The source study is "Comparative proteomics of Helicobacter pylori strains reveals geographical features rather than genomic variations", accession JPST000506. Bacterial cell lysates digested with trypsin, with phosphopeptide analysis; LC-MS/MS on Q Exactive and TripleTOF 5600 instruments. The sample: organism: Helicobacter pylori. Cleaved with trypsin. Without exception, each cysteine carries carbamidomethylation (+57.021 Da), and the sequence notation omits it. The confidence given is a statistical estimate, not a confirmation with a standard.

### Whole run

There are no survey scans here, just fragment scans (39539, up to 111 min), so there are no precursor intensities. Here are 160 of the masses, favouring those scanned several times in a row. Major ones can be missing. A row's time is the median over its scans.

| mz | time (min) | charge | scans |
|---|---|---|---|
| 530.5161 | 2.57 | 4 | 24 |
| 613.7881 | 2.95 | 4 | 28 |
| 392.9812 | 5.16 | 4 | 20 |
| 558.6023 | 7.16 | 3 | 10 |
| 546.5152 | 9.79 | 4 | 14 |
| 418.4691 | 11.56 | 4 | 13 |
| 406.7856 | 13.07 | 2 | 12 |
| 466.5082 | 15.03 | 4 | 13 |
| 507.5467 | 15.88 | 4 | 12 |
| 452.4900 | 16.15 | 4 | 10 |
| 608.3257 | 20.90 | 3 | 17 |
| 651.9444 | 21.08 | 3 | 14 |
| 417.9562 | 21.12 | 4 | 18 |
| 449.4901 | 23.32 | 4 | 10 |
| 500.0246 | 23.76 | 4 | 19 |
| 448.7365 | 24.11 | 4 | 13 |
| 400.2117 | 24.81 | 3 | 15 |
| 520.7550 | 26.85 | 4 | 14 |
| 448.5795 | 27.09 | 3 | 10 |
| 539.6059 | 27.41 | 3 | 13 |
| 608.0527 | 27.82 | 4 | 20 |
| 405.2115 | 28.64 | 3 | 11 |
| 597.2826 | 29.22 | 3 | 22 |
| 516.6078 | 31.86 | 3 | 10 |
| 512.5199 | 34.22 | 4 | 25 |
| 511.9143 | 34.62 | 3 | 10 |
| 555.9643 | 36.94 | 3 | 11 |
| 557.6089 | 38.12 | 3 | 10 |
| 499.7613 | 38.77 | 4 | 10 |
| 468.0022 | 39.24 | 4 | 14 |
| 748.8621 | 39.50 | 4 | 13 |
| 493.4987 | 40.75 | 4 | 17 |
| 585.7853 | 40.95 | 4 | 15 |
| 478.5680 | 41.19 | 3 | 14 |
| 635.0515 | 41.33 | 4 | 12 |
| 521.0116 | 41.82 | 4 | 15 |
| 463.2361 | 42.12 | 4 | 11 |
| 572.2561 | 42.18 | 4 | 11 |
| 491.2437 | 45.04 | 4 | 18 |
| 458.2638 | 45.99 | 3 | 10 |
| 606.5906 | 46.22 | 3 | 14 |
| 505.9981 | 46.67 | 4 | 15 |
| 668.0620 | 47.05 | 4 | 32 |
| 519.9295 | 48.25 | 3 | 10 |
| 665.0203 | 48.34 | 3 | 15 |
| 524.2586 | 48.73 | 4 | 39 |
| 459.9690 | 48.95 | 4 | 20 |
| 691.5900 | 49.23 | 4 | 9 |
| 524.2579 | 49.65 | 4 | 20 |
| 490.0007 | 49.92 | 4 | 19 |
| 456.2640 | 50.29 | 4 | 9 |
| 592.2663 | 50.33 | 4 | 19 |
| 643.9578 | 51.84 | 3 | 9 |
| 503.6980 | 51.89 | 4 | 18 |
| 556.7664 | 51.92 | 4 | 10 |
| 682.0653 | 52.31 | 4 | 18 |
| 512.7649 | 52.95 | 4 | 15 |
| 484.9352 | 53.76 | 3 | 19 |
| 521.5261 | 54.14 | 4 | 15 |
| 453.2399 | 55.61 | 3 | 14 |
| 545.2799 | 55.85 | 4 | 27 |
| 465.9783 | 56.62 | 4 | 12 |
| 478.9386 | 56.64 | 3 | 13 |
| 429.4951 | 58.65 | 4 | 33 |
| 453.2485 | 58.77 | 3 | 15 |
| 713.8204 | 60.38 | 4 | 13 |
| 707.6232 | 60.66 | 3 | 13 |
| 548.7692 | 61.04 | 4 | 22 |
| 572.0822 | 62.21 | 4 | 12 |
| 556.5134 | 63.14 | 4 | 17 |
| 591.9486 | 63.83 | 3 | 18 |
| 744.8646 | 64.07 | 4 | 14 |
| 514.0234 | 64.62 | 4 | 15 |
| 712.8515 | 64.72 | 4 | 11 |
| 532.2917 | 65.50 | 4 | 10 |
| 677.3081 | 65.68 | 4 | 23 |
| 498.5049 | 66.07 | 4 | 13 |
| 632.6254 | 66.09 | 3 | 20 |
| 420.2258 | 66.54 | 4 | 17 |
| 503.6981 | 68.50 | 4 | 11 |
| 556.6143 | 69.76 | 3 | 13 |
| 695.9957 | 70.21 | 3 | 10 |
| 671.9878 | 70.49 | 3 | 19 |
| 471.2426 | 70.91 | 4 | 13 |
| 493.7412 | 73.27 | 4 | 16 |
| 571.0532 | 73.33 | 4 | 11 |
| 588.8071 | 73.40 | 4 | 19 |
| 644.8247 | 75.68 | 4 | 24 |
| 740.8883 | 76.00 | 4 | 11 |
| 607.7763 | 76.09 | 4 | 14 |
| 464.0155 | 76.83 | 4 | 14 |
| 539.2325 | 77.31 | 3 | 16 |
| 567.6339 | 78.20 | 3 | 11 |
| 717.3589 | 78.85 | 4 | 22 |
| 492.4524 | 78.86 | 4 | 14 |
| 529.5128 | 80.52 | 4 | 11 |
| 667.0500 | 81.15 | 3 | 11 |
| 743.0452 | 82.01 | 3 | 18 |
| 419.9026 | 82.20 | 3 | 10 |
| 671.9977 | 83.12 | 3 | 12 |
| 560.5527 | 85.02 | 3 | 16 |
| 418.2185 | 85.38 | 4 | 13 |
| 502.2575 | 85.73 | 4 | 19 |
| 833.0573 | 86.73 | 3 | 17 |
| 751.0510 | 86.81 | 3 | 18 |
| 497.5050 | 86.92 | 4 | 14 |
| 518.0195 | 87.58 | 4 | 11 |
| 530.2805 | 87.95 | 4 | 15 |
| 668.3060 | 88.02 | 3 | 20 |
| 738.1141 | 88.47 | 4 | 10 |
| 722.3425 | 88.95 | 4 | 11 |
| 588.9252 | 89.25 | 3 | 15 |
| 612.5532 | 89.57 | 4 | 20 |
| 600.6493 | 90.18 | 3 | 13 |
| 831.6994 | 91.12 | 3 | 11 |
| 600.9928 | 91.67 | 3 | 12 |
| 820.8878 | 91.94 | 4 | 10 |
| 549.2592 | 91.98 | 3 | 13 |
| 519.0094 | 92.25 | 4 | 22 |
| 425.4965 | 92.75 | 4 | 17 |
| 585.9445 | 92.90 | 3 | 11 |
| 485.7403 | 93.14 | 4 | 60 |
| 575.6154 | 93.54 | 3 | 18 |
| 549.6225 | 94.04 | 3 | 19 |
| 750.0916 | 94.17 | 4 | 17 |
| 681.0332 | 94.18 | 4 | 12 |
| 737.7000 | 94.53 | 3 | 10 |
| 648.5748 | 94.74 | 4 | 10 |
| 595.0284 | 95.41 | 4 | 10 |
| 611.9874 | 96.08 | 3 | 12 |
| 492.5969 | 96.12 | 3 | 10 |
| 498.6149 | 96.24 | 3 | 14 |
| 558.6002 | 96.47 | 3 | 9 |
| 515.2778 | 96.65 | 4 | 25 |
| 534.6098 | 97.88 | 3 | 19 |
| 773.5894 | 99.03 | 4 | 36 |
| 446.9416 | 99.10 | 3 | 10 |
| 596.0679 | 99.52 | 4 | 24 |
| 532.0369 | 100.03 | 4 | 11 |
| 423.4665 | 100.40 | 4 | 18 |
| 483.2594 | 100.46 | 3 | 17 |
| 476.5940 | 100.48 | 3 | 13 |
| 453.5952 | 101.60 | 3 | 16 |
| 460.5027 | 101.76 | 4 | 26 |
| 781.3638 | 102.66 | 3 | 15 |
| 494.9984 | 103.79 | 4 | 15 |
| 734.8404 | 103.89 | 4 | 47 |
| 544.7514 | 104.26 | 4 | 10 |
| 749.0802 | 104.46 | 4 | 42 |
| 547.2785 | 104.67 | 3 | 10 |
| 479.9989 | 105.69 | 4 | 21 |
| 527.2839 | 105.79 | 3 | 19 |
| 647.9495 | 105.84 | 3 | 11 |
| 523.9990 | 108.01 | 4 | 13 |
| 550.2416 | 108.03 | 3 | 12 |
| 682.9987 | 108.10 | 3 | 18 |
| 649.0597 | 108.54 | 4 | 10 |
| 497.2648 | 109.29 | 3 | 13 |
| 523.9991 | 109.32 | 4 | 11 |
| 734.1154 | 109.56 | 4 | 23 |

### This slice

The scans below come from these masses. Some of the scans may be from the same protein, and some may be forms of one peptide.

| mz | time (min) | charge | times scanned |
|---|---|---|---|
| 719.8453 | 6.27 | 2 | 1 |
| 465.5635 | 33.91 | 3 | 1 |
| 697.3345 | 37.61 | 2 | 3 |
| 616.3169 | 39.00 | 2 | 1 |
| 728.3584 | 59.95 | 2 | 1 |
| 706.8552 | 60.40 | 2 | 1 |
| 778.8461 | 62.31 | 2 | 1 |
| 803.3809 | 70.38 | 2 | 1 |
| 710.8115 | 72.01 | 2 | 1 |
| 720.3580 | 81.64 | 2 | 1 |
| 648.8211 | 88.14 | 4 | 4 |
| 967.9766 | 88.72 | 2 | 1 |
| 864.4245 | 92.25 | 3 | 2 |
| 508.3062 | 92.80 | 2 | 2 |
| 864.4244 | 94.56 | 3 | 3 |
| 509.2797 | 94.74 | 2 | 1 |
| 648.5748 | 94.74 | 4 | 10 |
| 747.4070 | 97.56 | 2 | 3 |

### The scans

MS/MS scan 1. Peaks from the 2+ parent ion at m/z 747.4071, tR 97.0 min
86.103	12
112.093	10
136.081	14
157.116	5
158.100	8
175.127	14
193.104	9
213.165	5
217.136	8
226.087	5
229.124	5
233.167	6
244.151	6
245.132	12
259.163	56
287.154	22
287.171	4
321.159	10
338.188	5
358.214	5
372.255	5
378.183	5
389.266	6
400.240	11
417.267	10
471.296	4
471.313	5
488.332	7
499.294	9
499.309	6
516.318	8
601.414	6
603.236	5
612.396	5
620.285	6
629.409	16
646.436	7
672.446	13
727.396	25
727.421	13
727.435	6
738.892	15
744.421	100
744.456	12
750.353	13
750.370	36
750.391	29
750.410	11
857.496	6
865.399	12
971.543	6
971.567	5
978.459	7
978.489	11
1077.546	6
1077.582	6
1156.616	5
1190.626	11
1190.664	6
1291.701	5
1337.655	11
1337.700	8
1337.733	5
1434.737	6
Top candidate: RFLVLDLNQGYR (99%)
From: HtrA (htrA, A0A5P6A8C4)
Fragment matches:
y6	750.391
b2-NH3	287.154
b5	629.409
precursor-NH3++	738.892
b6-NH3	727.421
b6	744.456
y7	865.399
y8	978.489
b3-NH3	400.240
y2-NH3	321.159
b3	417.267
b4	516.318
a4	488.332
a3	389.266
y10	1190.664
b7	857.496
a5	601.414
b4-NH3	499.309
y5-NH3	620.285
y9	1077.582
y3-NH3	378.183
b5-NH3	612.396
b10	1156.616
y11	1337.733
y2	338.188
b8	971.567

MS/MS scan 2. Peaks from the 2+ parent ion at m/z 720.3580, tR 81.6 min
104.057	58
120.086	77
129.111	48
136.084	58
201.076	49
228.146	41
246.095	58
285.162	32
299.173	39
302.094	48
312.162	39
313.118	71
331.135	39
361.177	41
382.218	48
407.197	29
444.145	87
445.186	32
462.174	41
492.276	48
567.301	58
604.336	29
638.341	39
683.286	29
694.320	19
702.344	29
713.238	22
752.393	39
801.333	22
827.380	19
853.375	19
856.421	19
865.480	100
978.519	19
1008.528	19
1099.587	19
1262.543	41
Top candidate: MNDTLLNAYSGIK (99%)
From: Flagellar hook protein FlgE (F7218_06505, A0A7K1P1K2)
Fragment matches:
y8	865.480
b4-H2O	444.145
b2	246.095
y5	567.301
b4	462.174
y7	752.393
LNA internal	299.173
y6	638.341

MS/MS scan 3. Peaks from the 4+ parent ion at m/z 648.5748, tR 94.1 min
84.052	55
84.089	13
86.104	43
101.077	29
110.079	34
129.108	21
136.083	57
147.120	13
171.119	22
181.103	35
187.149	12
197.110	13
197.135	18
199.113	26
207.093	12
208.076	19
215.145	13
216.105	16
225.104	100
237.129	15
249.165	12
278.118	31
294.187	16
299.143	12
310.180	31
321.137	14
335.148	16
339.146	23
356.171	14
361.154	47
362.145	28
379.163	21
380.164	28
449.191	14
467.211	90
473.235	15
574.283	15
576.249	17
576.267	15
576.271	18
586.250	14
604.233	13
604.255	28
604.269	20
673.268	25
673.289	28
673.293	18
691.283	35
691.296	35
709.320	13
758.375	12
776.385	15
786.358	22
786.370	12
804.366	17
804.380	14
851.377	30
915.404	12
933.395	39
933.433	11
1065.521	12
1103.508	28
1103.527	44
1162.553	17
Top candidate: SHNQHSIEIGVQVPTIYNTYYK (99%)
From: Adhesin (alpB, A0PAR3)
Fragment matches:
b2	225.104
b4	467.211
YNT-H2O internal	361.154
b10	1103.527
b6	691.296
y2	310.180
y6	851.377
b5	604.255
HNQ internal	380.164
b6-H2O	673.289
b3	339.146
YNT internal	379.163
y9	1162.553
y4	574.283
y3	473.235
a7	776.385
a5	576.267
y3++	237.129
b7	804.380
b3-H2O	321.137
b5-H2O	586.250
b4-H2O	449.191
a2	197.110
b7-H2O	786.370
b8-H2O	915.404
b2-H2O	207.093
y8	1065.521
b8	933.433

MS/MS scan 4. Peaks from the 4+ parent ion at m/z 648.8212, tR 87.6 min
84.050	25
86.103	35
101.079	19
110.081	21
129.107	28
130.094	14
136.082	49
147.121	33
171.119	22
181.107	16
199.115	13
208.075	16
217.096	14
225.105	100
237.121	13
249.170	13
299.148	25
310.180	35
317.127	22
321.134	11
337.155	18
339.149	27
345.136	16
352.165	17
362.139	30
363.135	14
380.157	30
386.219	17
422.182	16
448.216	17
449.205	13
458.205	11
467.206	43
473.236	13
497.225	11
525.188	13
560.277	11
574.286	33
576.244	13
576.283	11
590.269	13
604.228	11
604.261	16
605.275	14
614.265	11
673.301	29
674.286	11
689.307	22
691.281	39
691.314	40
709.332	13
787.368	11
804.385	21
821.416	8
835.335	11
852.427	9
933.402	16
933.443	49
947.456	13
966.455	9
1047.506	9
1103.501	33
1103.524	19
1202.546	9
Compared with scan 3, the neutral mass is about 0.99 Da heavier. Recurring here: scan 3's b5, b6, b7, b10, y2, y3, y3++ and y4.
Top candidate: SHNQHSIEIGVQVPTIYN(+0.98)TYYK (85%); SHNQHSIEIGVQVPTIYNTYYK at M+1 (5%)
From: Adhesin (alpB, A0PAR3)
Fragment matches under the best match:
b2	225.105
b4	467.206
b6	691.281
y2	310.180
y4	574.286
b6-H2O	673.301
b3	339.149
y5	689.307
b7	804.385
b10	1103.524
b6-H2O++	337.155
b5	604.261
b8	933.402
b4-H2O	449.205
y7-H2O	947.456
y3++	237.121
y3	473.236
b7-NH3	787.368
b3-H2O	321.134
b8-H2O++	458.205
y6-NH3	835.335
b6-NH3	674.286
b11	1202.546
y14-H2O++	821.416

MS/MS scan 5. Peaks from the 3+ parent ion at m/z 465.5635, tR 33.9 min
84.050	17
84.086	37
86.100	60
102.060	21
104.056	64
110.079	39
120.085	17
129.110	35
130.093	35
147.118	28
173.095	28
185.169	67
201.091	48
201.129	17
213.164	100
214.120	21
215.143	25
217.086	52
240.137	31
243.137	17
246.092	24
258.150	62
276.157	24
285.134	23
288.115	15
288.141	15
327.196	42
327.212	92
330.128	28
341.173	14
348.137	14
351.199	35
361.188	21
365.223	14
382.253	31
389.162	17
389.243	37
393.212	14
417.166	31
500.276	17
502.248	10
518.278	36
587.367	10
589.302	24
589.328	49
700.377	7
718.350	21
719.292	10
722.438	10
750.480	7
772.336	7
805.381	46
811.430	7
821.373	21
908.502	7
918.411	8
Top candidate: IVNMMSEAEIEK at M+1 (98%)
From: Cytochrome c (RGC63_01290, A0AAW9KTH0)
Fragment matches:
b2	213.164
a2	185.169
imm(M)	104.056
y2-H2O	258.150
imm(L/I)	86.100
y5	589.328
b7	805.381
b3	327.196
y3	389.243
y4	518.278
y1-NH3	130.093
SEAE internal	417.166
y1	147.118
EAE internal	330.128
y2	276.157
b5	589.302
y6	718.350
y4-H2O	500.276
y8-H2O	918.411
y6-H2O	700.377

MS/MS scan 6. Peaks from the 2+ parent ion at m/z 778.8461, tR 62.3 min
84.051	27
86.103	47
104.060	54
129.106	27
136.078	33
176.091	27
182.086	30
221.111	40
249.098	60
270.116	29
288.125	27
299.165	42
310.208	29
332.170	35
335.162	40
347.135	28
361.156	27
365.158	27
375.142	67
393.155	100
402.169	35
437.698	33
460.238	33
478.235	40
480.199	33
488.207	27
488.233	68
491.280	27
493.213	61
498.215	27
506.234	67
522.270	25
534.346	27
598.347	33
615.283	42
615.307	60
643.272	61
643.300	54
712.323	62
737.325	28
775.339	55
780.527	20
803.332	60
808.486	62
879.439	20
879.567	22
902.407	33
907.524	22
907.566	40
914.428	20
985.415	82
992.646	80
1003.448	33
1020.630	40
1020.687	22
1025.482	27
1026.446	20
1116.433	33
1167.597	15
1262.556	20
Top candidate: (-17.03)-QHGSLHCVTMQLY (99%)
From: Agmatine/peptidylarginine deiminase (HG562_00245, A0AAE7P5M7)
Fragment matches:
b4	393.155
b5-H2O	488.233
b5	506.234
b4-H2O	375.142
b9-H2O++	493.213
b2	249.098
a6	615.307
b7	803.332
a7	775.339
b6	643.300
a2	221.111
VTM internal	332.170
b7++	402.169
imm(Y)	136.078
b8	902.407
b9	1003.448
y1	182.086
a4	365.158
CVT internal	361.156
SLHC internal	498.215
y7	914.428
b11	1262.556

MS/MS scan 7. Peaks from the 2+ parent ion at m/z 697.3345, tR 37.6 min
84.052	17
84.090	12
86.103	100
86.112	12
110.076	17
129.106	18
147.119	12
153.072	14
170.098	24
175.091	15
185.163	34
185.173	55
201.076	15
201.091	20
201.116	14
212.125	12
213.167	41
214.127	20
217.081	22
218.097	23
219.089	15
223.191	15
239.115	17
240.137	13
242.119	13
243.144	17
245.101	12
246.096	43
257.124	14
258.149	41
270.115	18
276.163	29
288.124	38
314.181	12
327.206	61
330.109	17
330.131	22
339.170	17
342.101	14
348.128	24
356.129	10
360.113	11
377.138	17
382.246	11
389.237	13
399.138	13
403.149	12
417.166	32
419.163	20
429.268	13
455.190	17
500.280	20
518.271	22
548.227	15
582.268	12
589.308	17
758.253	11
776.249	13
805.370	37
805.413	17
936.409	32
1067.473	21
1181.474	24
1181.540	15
Top candidate: IVNMMSEAEIEK (99%)
From: Cytochrome c (RGC63_01290, A0AAW9KTH0)
Fragment matches:
b3	327.206
y2-H2O	258.149
b2	213.167
SEA internal	288.124
b7	805.370
a2	185.163
y8	936.409
SEAE internal	417.166
y2	276.163
MSE internal	348.128
EAE internal	330.131
y4	518.271
y9	1067.473
y4-H2O	500.280
MSEA internal	419.163
y1-H2O	129.106
SEA-H2O internal	270.115
MSE-H2O internal	330.109
NMM internal	377.138
y5	589.308
y7	805.413
y10	1181.540
y3	389.237
y10-H2O++	582.268
y1	147.119

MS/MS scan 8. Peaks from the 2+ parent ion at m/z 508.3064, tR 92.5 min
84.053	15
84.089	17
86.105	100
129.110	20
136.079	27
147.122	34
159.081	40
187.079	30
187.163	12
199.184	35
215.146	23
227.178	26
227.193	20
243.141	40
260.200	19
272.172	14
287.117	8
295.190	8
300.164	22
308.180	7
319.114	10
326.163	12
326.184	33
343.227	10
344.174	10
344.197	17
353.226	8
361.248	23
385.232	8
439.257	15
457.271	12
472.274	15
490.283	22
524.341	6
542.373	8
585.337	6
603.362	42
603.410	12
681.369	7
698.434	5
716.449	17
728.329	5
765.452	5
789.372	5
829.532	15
Top candidate: DALILETLK (99%)
From: Agmatine/peptidylarginine deiminase (HG562_00245, A0AAE7P5M7)
Fragment matches:
y5	603.362
a2	159.081
b2	187.079
y3	361.248
b3	300.164
y4	490.283
y2	260.200
y6	716.449
y4-H2O	472.274
y7	829.532
ILET internal	457.271
y3-H2O	343.227
y5-H2O	585.337
y6-H2O	698.434

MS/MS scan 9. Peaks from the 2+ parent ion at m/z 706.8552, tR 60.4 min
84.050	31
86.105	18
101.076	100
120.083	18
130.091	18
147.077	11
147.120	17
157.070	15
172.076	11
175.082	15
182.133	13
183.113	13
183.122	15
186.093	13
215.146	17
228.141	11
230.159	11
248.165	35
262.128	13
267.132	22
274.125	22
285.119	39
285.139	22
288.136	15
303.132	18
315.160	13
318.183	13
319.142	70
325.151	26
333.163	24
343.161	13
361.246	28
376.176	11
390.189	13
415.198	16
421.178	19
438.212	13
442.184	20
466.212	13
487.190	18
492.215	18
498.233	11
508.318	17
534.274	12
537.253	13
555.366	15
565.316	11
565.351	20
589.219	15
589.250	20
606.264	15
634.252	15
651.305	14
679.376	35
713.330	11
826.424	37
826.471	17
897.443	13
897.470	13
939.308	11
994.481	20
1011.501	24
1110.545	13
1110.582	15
Top candidate: SSQVNAFNGFITK (99%)
From: Adhesin (alpB, A0PAR3)
Fragment matches:
FNG internal	319.142
b3-H2O	285.119
y7	826.424
y6	679.376
y2	248.165
y3	361.246
y9	1011.501
y5	565.351
y9-NH3	994.481
imm(F)	120.083
y1-NH3	130.091
b3	303.132
y4	508.318
y10	1110.582
GFI internal	318.183
y8	897.470
FNGF internal	466.212
y2-H2O	230.159
a2	147.077
b5-H2O	498.233

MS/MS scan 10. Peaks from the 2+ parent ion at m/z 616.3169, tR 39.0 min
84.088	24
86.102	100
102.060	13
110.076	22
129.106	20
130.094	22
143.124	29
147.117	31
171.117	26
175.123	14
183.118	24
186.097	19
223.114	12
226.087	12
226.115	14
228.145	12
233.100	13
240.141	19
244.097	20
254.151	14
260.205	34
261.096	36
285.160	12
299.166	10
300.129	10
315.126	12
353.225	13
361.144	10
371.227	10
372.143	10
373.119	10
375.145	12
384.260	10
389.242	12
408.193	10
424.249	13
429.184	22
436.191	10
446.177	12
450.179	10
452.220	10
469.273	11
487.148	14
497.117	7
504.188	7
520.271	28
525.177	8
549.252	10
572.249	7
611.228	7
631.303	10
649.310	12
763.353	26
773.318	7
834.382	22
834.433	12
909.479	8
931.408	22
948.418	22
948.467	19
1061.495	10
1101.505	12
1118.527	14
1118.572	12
Top candidate: LGLNANEMELK (99%)
From: Flagellar hook protein FlgE (F7218_06505, A0A7K1P1K2)
Fragment matches:
y2	260.205
y1	147.117
y4	520.271
b2	171.117
y6	763.353
y8-NH3	931.408
y7	834.382
y8	948.467
y3	389.242
ANE internal	315.126
y5	649.310
y10-NH3	1101.505
y10	1118.572
GLN internal	285.160
b5	469.273
LNA internal	299.166
y5-H2O	631.303
y9	1061.495
NAN internal	300.129
y3-H2O	371.227

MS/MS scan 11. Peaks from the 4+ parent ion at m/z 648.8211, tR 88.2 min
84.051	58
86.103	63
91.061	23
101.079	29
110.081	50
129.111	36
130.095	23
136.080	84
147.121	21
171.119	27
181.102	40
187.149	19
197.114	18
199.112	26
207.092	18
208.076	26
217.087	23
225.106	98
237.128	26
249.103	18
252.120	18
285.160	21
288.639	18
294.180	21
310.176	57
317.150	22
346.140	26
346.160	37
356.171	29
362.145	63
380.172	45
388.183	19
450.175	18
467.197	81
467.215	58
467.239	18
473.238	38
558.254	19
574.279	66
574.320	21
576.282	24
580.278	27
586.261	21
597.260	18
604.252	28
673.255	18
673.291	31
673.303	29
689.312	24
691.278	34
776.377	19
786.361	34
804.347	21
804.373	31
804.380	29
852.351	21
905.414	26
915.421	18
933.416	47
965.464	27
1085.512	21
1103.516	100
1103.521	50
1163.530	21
Same precursor as scan 4. The peaks in common include scan 4's b7, b8, b10, y2, y3, y3++, y4 and y5.
Top candidate: SHNQHSIEIGVQVPTIYN(+0.98)TYYK (98%)
From: Adhesin (alpB, A0PAR3)
Fragment matches:
b2	225.106
b4	467.197
y4	574.279
b8++	467.215
y2	310.176
b10	1103.521
b8	933.416
HNQ internal	380.172
y3	473.238
b6	691.278
b7-H2O	786.361
b6-H2O	673.291
b7	804.373
b5	604.252
y7	965.464
b6++	346.140
y3++	237.128
a8	905.414
y5	689.312
b5-H2O	586.261
b10-H2O	1085.512
y6	852.351
y9	1163.530
a7	776.377
b4-NH3	450.175
b8-H2O	915.421
b2-H2O	207.092

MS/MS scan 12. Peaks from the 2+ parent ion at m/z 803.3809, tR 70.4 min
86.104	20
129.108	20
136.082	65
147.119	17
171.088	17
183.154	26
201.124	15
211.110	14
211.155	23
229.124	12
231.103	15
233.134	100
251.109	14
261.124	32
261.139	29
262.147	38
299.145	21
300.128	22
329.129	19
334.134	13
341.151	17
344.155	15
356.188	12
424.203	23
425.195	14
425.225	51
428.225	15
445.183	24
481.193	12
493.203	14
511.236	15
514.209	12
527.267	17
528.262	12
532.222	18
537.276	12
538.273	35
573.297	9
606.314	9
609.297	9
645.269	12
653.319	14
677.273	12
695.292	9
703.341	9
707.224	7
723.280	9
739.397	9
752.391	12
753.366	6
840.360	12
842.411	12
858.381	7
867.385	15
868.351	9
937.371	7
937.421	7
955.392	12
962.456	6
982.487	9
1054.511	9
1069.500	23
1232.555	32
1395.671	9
Top candidate: IPYYSTEVDIYDK (99%)
From: Flagellar hook protein FlgE (F7218_06505, A0A7K1P1K2)
Fragment matches:
y2	262.147
y4	538.273
y10	1232.555
a2	183.154
y9	1069.500
y1	147.119
EVD internal	344.155
y3	425.195
y5	653.319
YSTE internal	481.193
y6	752.391
b4	537.276
b3-H2O	356.188
y8	982.487
b5-H2O	606.314
y11	1395.671

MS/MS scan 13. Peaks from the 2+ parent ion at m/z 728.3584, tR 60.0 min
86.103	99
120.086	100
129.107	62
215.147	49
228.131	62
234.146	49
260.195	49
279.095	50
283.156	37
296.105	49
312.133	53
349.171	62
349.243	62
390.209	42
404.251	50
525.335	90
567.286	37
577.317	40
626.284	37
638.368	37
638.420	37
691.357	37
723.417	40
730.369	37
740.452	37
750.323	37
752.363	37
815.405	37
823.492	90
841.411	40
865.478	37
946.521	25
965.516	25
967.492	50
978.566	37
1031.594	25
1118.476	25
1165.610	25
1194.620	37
Top candidate: M(+15.99)NDTLLNAYSGIK (90%)
From: Flagellar hook protein FlgE (F7218_06505, A0A7K1P1K2)
Fragment matches:
y4	404.251
y2	260.195
y8	865.478
y6	638.368
y9	978.566
y11	1194.620

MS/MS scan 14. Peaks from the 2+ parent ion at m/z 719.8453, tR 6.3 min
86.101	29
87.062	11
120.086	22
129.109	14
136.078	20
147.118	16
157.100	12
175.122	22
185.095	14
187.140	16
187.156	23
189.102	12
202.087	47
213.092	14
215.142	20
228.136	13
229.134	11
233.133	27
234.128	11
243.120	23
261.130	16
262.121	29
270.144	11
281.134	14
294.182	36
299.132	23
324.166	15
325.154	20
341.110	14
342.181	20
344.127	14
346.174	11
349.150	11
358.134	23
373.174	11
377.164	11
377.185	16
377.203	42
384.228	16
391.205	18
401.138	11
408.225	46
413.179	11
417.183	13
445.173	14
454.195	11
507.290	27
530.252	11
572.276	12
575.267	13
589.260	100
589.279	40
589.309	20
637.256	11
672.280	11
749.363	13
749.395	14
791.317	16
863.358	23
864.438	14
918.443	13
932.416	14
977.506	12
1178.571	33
Top candidate: YPSNLDNQVNFK (99%)
From: a variant or close relative of Agmatine/peptidylarginine deiminase (HG562_00245, A0AAE7P5M7)
Fragment matches:
y3	408.225
y2	294.182
y10	1178.571
a2	233.133
y4	507.290
DNQ internal	358.134
PSN internal	299.132
b2-H2O	243.120
imm(Y)	136.078
NQV internal	342.181
y3-NH3	391.205
y1	147.118
b2	261.130
b4-NH3	445.173
y6	749.395
y7	864.438
b8	932.416
b5	575.267
y8	977.506
b6-H2O	672.280

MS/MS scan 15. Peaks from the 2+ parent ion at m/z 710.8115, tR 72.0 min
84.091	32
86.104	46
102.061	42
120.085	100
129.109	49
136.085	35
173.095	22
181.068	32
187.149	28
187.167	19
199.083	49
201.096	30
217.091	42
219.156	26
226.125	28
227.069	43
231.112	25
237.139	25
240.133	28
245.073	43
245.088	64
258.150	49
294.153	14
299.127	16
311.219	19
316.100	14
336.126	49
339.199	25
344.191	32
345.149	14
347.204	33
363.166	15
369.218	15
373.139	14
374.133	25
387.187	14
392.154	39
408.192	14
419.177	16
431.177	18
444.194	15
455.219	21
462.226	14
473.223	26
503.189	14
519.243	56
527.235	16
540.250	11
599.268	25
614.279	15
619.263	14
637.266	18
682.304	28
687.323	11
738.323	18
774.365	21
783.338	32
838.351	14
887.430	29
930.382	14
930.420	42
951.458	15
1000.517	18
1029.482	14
Top candidate: EDFVFTYGDAEK (99%)
From: a variant or close relative of Flagellar hook protein FlgE (F7218_06505, A0A7K1P1K2)
Fragment matches:
y5	519.243
y2-H2O	258.150
b2-H2O	227.069
b2	245.073
y8	930.420
b3	392.154
y3	347.204
y7	783.338
y6	682.304
b3-H2O	374.133
y11-H2O++	637.266
y4-H2O	444.194
y9	1029.482
GDAE internal	373.139
y4	462.226

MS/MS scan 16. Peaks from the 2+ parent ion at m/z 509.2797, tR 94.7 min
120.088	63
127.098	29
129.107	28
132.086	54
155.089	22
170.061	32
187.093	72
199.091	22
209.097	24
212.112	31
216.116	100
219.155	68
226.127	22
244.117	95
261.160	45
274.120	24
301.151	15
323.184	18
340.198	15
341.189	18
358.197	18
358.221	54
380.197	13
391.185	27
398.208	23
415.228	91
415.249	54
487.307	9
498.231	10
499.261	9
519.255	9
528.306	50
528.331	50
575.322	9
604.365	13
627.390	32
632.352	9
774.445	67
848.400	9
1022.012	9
Top candidate: GWFVIGPNK (99%)
From: Flagellar hook protein FlgE (F7218_06505, A0A7K1P1K2)
Fragment matches:
a2	216.116
b2	244.117
y4	415.228
y7	774.445
y5	528.306
y2	261.160
y6	627.390
b3	391.185
y4-NH3	398.208
y3	358.197
y3-NH3	341.189
y3-H2O	340.198

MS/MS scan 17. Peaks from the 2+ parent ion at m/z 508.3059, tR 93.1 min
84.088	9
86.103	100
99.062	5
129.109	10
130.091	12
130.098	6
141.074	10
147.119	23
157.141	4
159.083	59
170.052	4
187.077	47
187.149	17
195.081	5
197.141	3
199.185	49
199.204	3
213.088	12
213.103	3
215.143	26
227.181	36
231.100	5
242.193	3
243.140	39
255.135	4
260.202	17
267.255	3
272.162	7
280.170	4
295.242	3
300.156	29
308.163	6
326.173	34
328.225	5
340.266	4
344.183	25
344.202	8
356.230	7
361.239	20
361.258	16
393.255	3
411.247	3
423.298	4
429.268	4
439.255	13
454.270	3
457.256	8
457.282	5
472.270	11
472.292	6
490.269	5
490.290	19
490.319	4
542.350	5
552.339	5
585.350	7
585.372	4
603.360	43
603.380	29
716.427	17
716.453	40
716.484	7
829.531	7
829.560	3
The same precursor as scan 8. The peaks in common include that scan's b2, b3, y2, y3, y4, y6 and y7.
Top candidate: DALILETLK (99%)
From: Agmatine/peptidylarginine deiminase (HG562_00245, A0AAE7P5M7)
Fragment matches:
b2	187.077
y6	716.453
LET-H2O internal	326.173
y5	603.380
b3	300.156
LET internal	344.183
y3	361.239
y4	490.290
y2	260.202
y1-NH3	130.091
y4-H2O	472.270
y7	829.531
a3	272.162
y5-H2O	585.350
LIL internal	340.266

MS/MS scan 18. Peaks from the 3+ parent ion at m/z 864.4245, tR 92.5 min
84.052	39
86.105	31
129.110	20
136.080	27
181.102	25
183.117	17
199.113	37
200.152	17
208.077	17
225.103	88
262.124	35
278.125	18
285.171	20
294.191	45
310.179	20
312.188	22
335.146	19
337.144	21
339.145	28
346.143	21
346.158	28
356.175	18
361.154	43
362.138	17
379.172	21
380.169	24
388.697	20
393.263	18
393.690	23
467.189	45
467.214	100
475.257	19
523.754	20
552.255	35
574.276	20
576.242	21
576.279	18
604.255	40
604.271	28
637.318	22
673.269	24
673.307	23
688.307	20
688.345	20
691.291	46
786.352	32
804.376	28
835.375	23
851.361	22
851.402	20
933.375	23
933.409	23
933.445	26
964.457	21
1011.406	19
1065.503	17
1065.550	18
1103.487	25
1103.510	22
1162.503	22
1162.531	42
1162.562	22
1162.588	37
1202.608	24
Same neutral mass as scan 3, in a different charge state, but 2 min earlier. The peaks in common include scan 3's b3, b5, b6, b7, b10, y2, y4 and y8.
Top candidate: SHNQHSIEIGVQVPTIYNTYYK (99%)
From: Adhesin (alpB, A0PAR3)
Fragment matches:
b8++	467.214
b2	225.103
b6	691.291
b4	467.189
b5	604.255
y9	1162.588
b10++	552.255
b7-H2O	786.352
b7	804.376
b3	339.145
b6-H2O	673.269
HNQ internal	380.169
b11	1202.608
b7-H2O++	393.690
b8	933.409
PTI internal	312.188
b10	1103.510
b6++	346.143
y7	964.457
b6-H2O++	337.144
y5	688.345
y4	574.276
y2	310.179
b9++	523.754
y6	851.402
PTIY internal	475.257
y8	1065.503

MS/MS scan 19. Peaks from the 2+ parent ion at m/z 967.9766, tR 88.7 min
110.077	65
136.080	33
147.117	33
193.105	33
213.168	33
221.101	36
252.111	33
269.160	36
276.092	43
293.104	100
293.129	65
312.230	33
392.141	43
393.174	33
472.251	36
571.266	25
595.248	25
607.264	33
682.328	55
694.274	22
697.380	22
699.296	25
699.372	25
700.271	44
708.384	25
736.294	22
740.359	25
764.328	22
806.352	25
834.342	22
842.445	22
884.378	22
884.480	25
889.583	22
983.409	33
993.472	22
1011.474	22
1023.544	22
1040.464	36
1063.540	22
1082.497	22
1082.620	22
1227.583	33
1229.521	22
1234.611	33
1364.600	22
Top candidate: VLVCVHTSDTIGYETLK (80%)
From: a variant or close relative of Agmatine/peptidylarginine deiminase (HG562_00245, A0AAE7P5M7), if the peptide is right
Fragment matches:
b4	472.251
y1	147.117
b3	312.230
y11	1227.583
b6	708.384
b9-H2O	993.472
b9	1011.474

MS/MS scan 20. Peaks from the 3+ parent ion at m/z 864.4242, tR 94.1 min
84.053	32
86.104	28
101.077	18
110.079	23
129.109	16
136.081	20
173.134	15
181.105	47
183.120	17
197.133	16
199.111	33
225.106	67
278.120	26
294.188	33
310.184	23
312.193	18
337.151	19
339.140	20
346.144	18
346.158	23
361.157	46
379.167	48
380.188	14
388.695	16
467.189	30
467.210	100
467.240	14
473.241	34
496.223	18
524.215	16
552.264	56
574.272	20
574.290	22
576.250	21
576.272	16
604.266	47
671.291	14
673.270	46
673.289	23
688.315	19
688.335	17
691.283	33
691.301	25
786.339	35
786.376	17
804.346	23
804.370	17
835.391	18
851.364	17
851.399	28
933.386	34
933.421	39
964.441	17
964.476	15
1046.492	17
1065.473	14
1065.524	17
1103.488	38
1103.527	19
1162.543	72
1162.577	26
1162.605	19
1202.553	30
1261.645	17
Same precursor as scan 18, but 2 min later. The peaks in common include that scan's b10++, y2, y4, y5, y6, y7, y8 and y9.
Top candidate: SHNQHSIEIGVQVPTIYNTYYK (99%)
From: Adhesin (alpB, A0PAR3)
Fragment matches:
b4	467.210
b2	225.106
b10++	552.264
YNT internal	379.167
b5	604.266
b8	933.421
y3	473.241
PT internal	199.111
b6	691.283
b11	1202.553
y6	851.399
y9	1162.577
b6-H2O	673.289
y2	310.184
y4	574.290
b3	339.140
b6-H2O++	337.151
b10	1103.527
b6++	346.144
PTI internal	312.193
y10	1261.645
y5	688.335
y8	1065.524
b7-H2O	786.376
b7	804.370
b9	1046.492
VP internal	197.133
a5	576.272
y7	964.476
y5-NH3	671.291

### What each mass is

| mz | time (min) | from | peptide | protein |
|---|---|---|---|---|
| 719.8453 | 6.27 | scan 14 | YPSNLDNQVNFK | a variant or close relative of Agmatine/peptidylarginine deiminase (A0AAE7P5M7) |
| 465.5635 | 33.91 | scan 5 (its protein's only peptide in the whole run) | IVNMMSEAEIEK at M+1 | Cytochrome c (A0AAW9KTH0) (rests on one peptide) |
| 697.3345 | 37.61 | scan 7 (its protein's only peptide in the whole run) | IVNMMSEAEIEK | Cytochrome c (A0AAW9KTH0) (rests on one peptide) |
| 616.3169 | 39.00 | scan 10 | LGLNANEMELK | Flagellar hook protein FlgE (A0A7K1P1K2) |
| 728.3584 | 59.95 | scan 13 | M(+15.99)NDTLLNAYSGIK | Flagellar hook protein FlgE (A0A7K1P1K2) |
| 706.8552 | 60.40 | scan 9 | SSQVNAFNGFITK | alpB |
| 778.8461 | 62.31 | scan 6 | (-17.03)-QHGSLHCVTMQLY | Agmatine/peptidylarginine deiminase (A0AAE7P5M7) |
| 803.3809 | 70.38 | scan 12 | IPYYSTEVDIYDK | Flagellar hook protein FlgE (A0A7K1P1K2) |
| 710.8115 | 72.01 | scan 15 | EDFVFTYGDAEK | a variant or close relative of Flagellar hook protein FlgE (A0A7K1P1K2) |
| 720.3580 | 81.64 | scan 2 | MNDTLLNAYSGIK | Flagellar hook protein FlgE (A0A7K1P1K2) |
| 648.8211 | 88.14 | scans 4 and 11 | SHNQHSIEIGVQVPTIYN(+0.98)TYYK | alpB |
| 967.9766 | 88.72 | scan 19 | VLVCVHTSDTIGYETLK (uncertain) | a variant or close relative of Agmatine/peptidylarginine deiminase (A0AAE7P5M7), if the peptide is right |
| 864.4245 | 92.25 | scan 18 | SHNQHSIEIGVQVPTIYNTYYK | alpB |
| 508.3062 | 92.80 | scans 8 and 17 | DALILETLK | Agmatine/peptidylarginine deiminase (A0AAE7P5M7) |
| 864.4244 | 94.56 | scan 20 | SHNQHSIEIGVQVPTIYNTYYK | alpB |
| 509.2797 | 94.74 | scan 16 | GWFVIGPNK | Flagellar hook protein FlgE (A0A7K1P1K2) |
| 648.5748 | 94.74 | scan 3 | SHNQHSIEIGVQVPTIYNTYYK | alpB |
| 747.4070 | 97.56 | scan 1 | RFLVLDLNQGYR | htrA |

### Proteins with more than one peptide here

- Scans 2, 10, 12, 13, 15 and 16: 5 peptides of Flagellar hook protein FlgE (F7218_06505, A0A7K1P1K2) or of its close relatives.
- Scans 3, 4, 9, 11, 18 and 20: 2 peptides of Adhesin (alpB, A0PAR3). These scans cover residues 356-368 and 485-506 of its 528 residues.
- Scans 6, 8, 14 and 17: 3 peptides of Agmatine/peptidylarginine deiminase (HG562_00245, A0AAE7P5M7) or of its close relatives. Scan 19 may belong here too.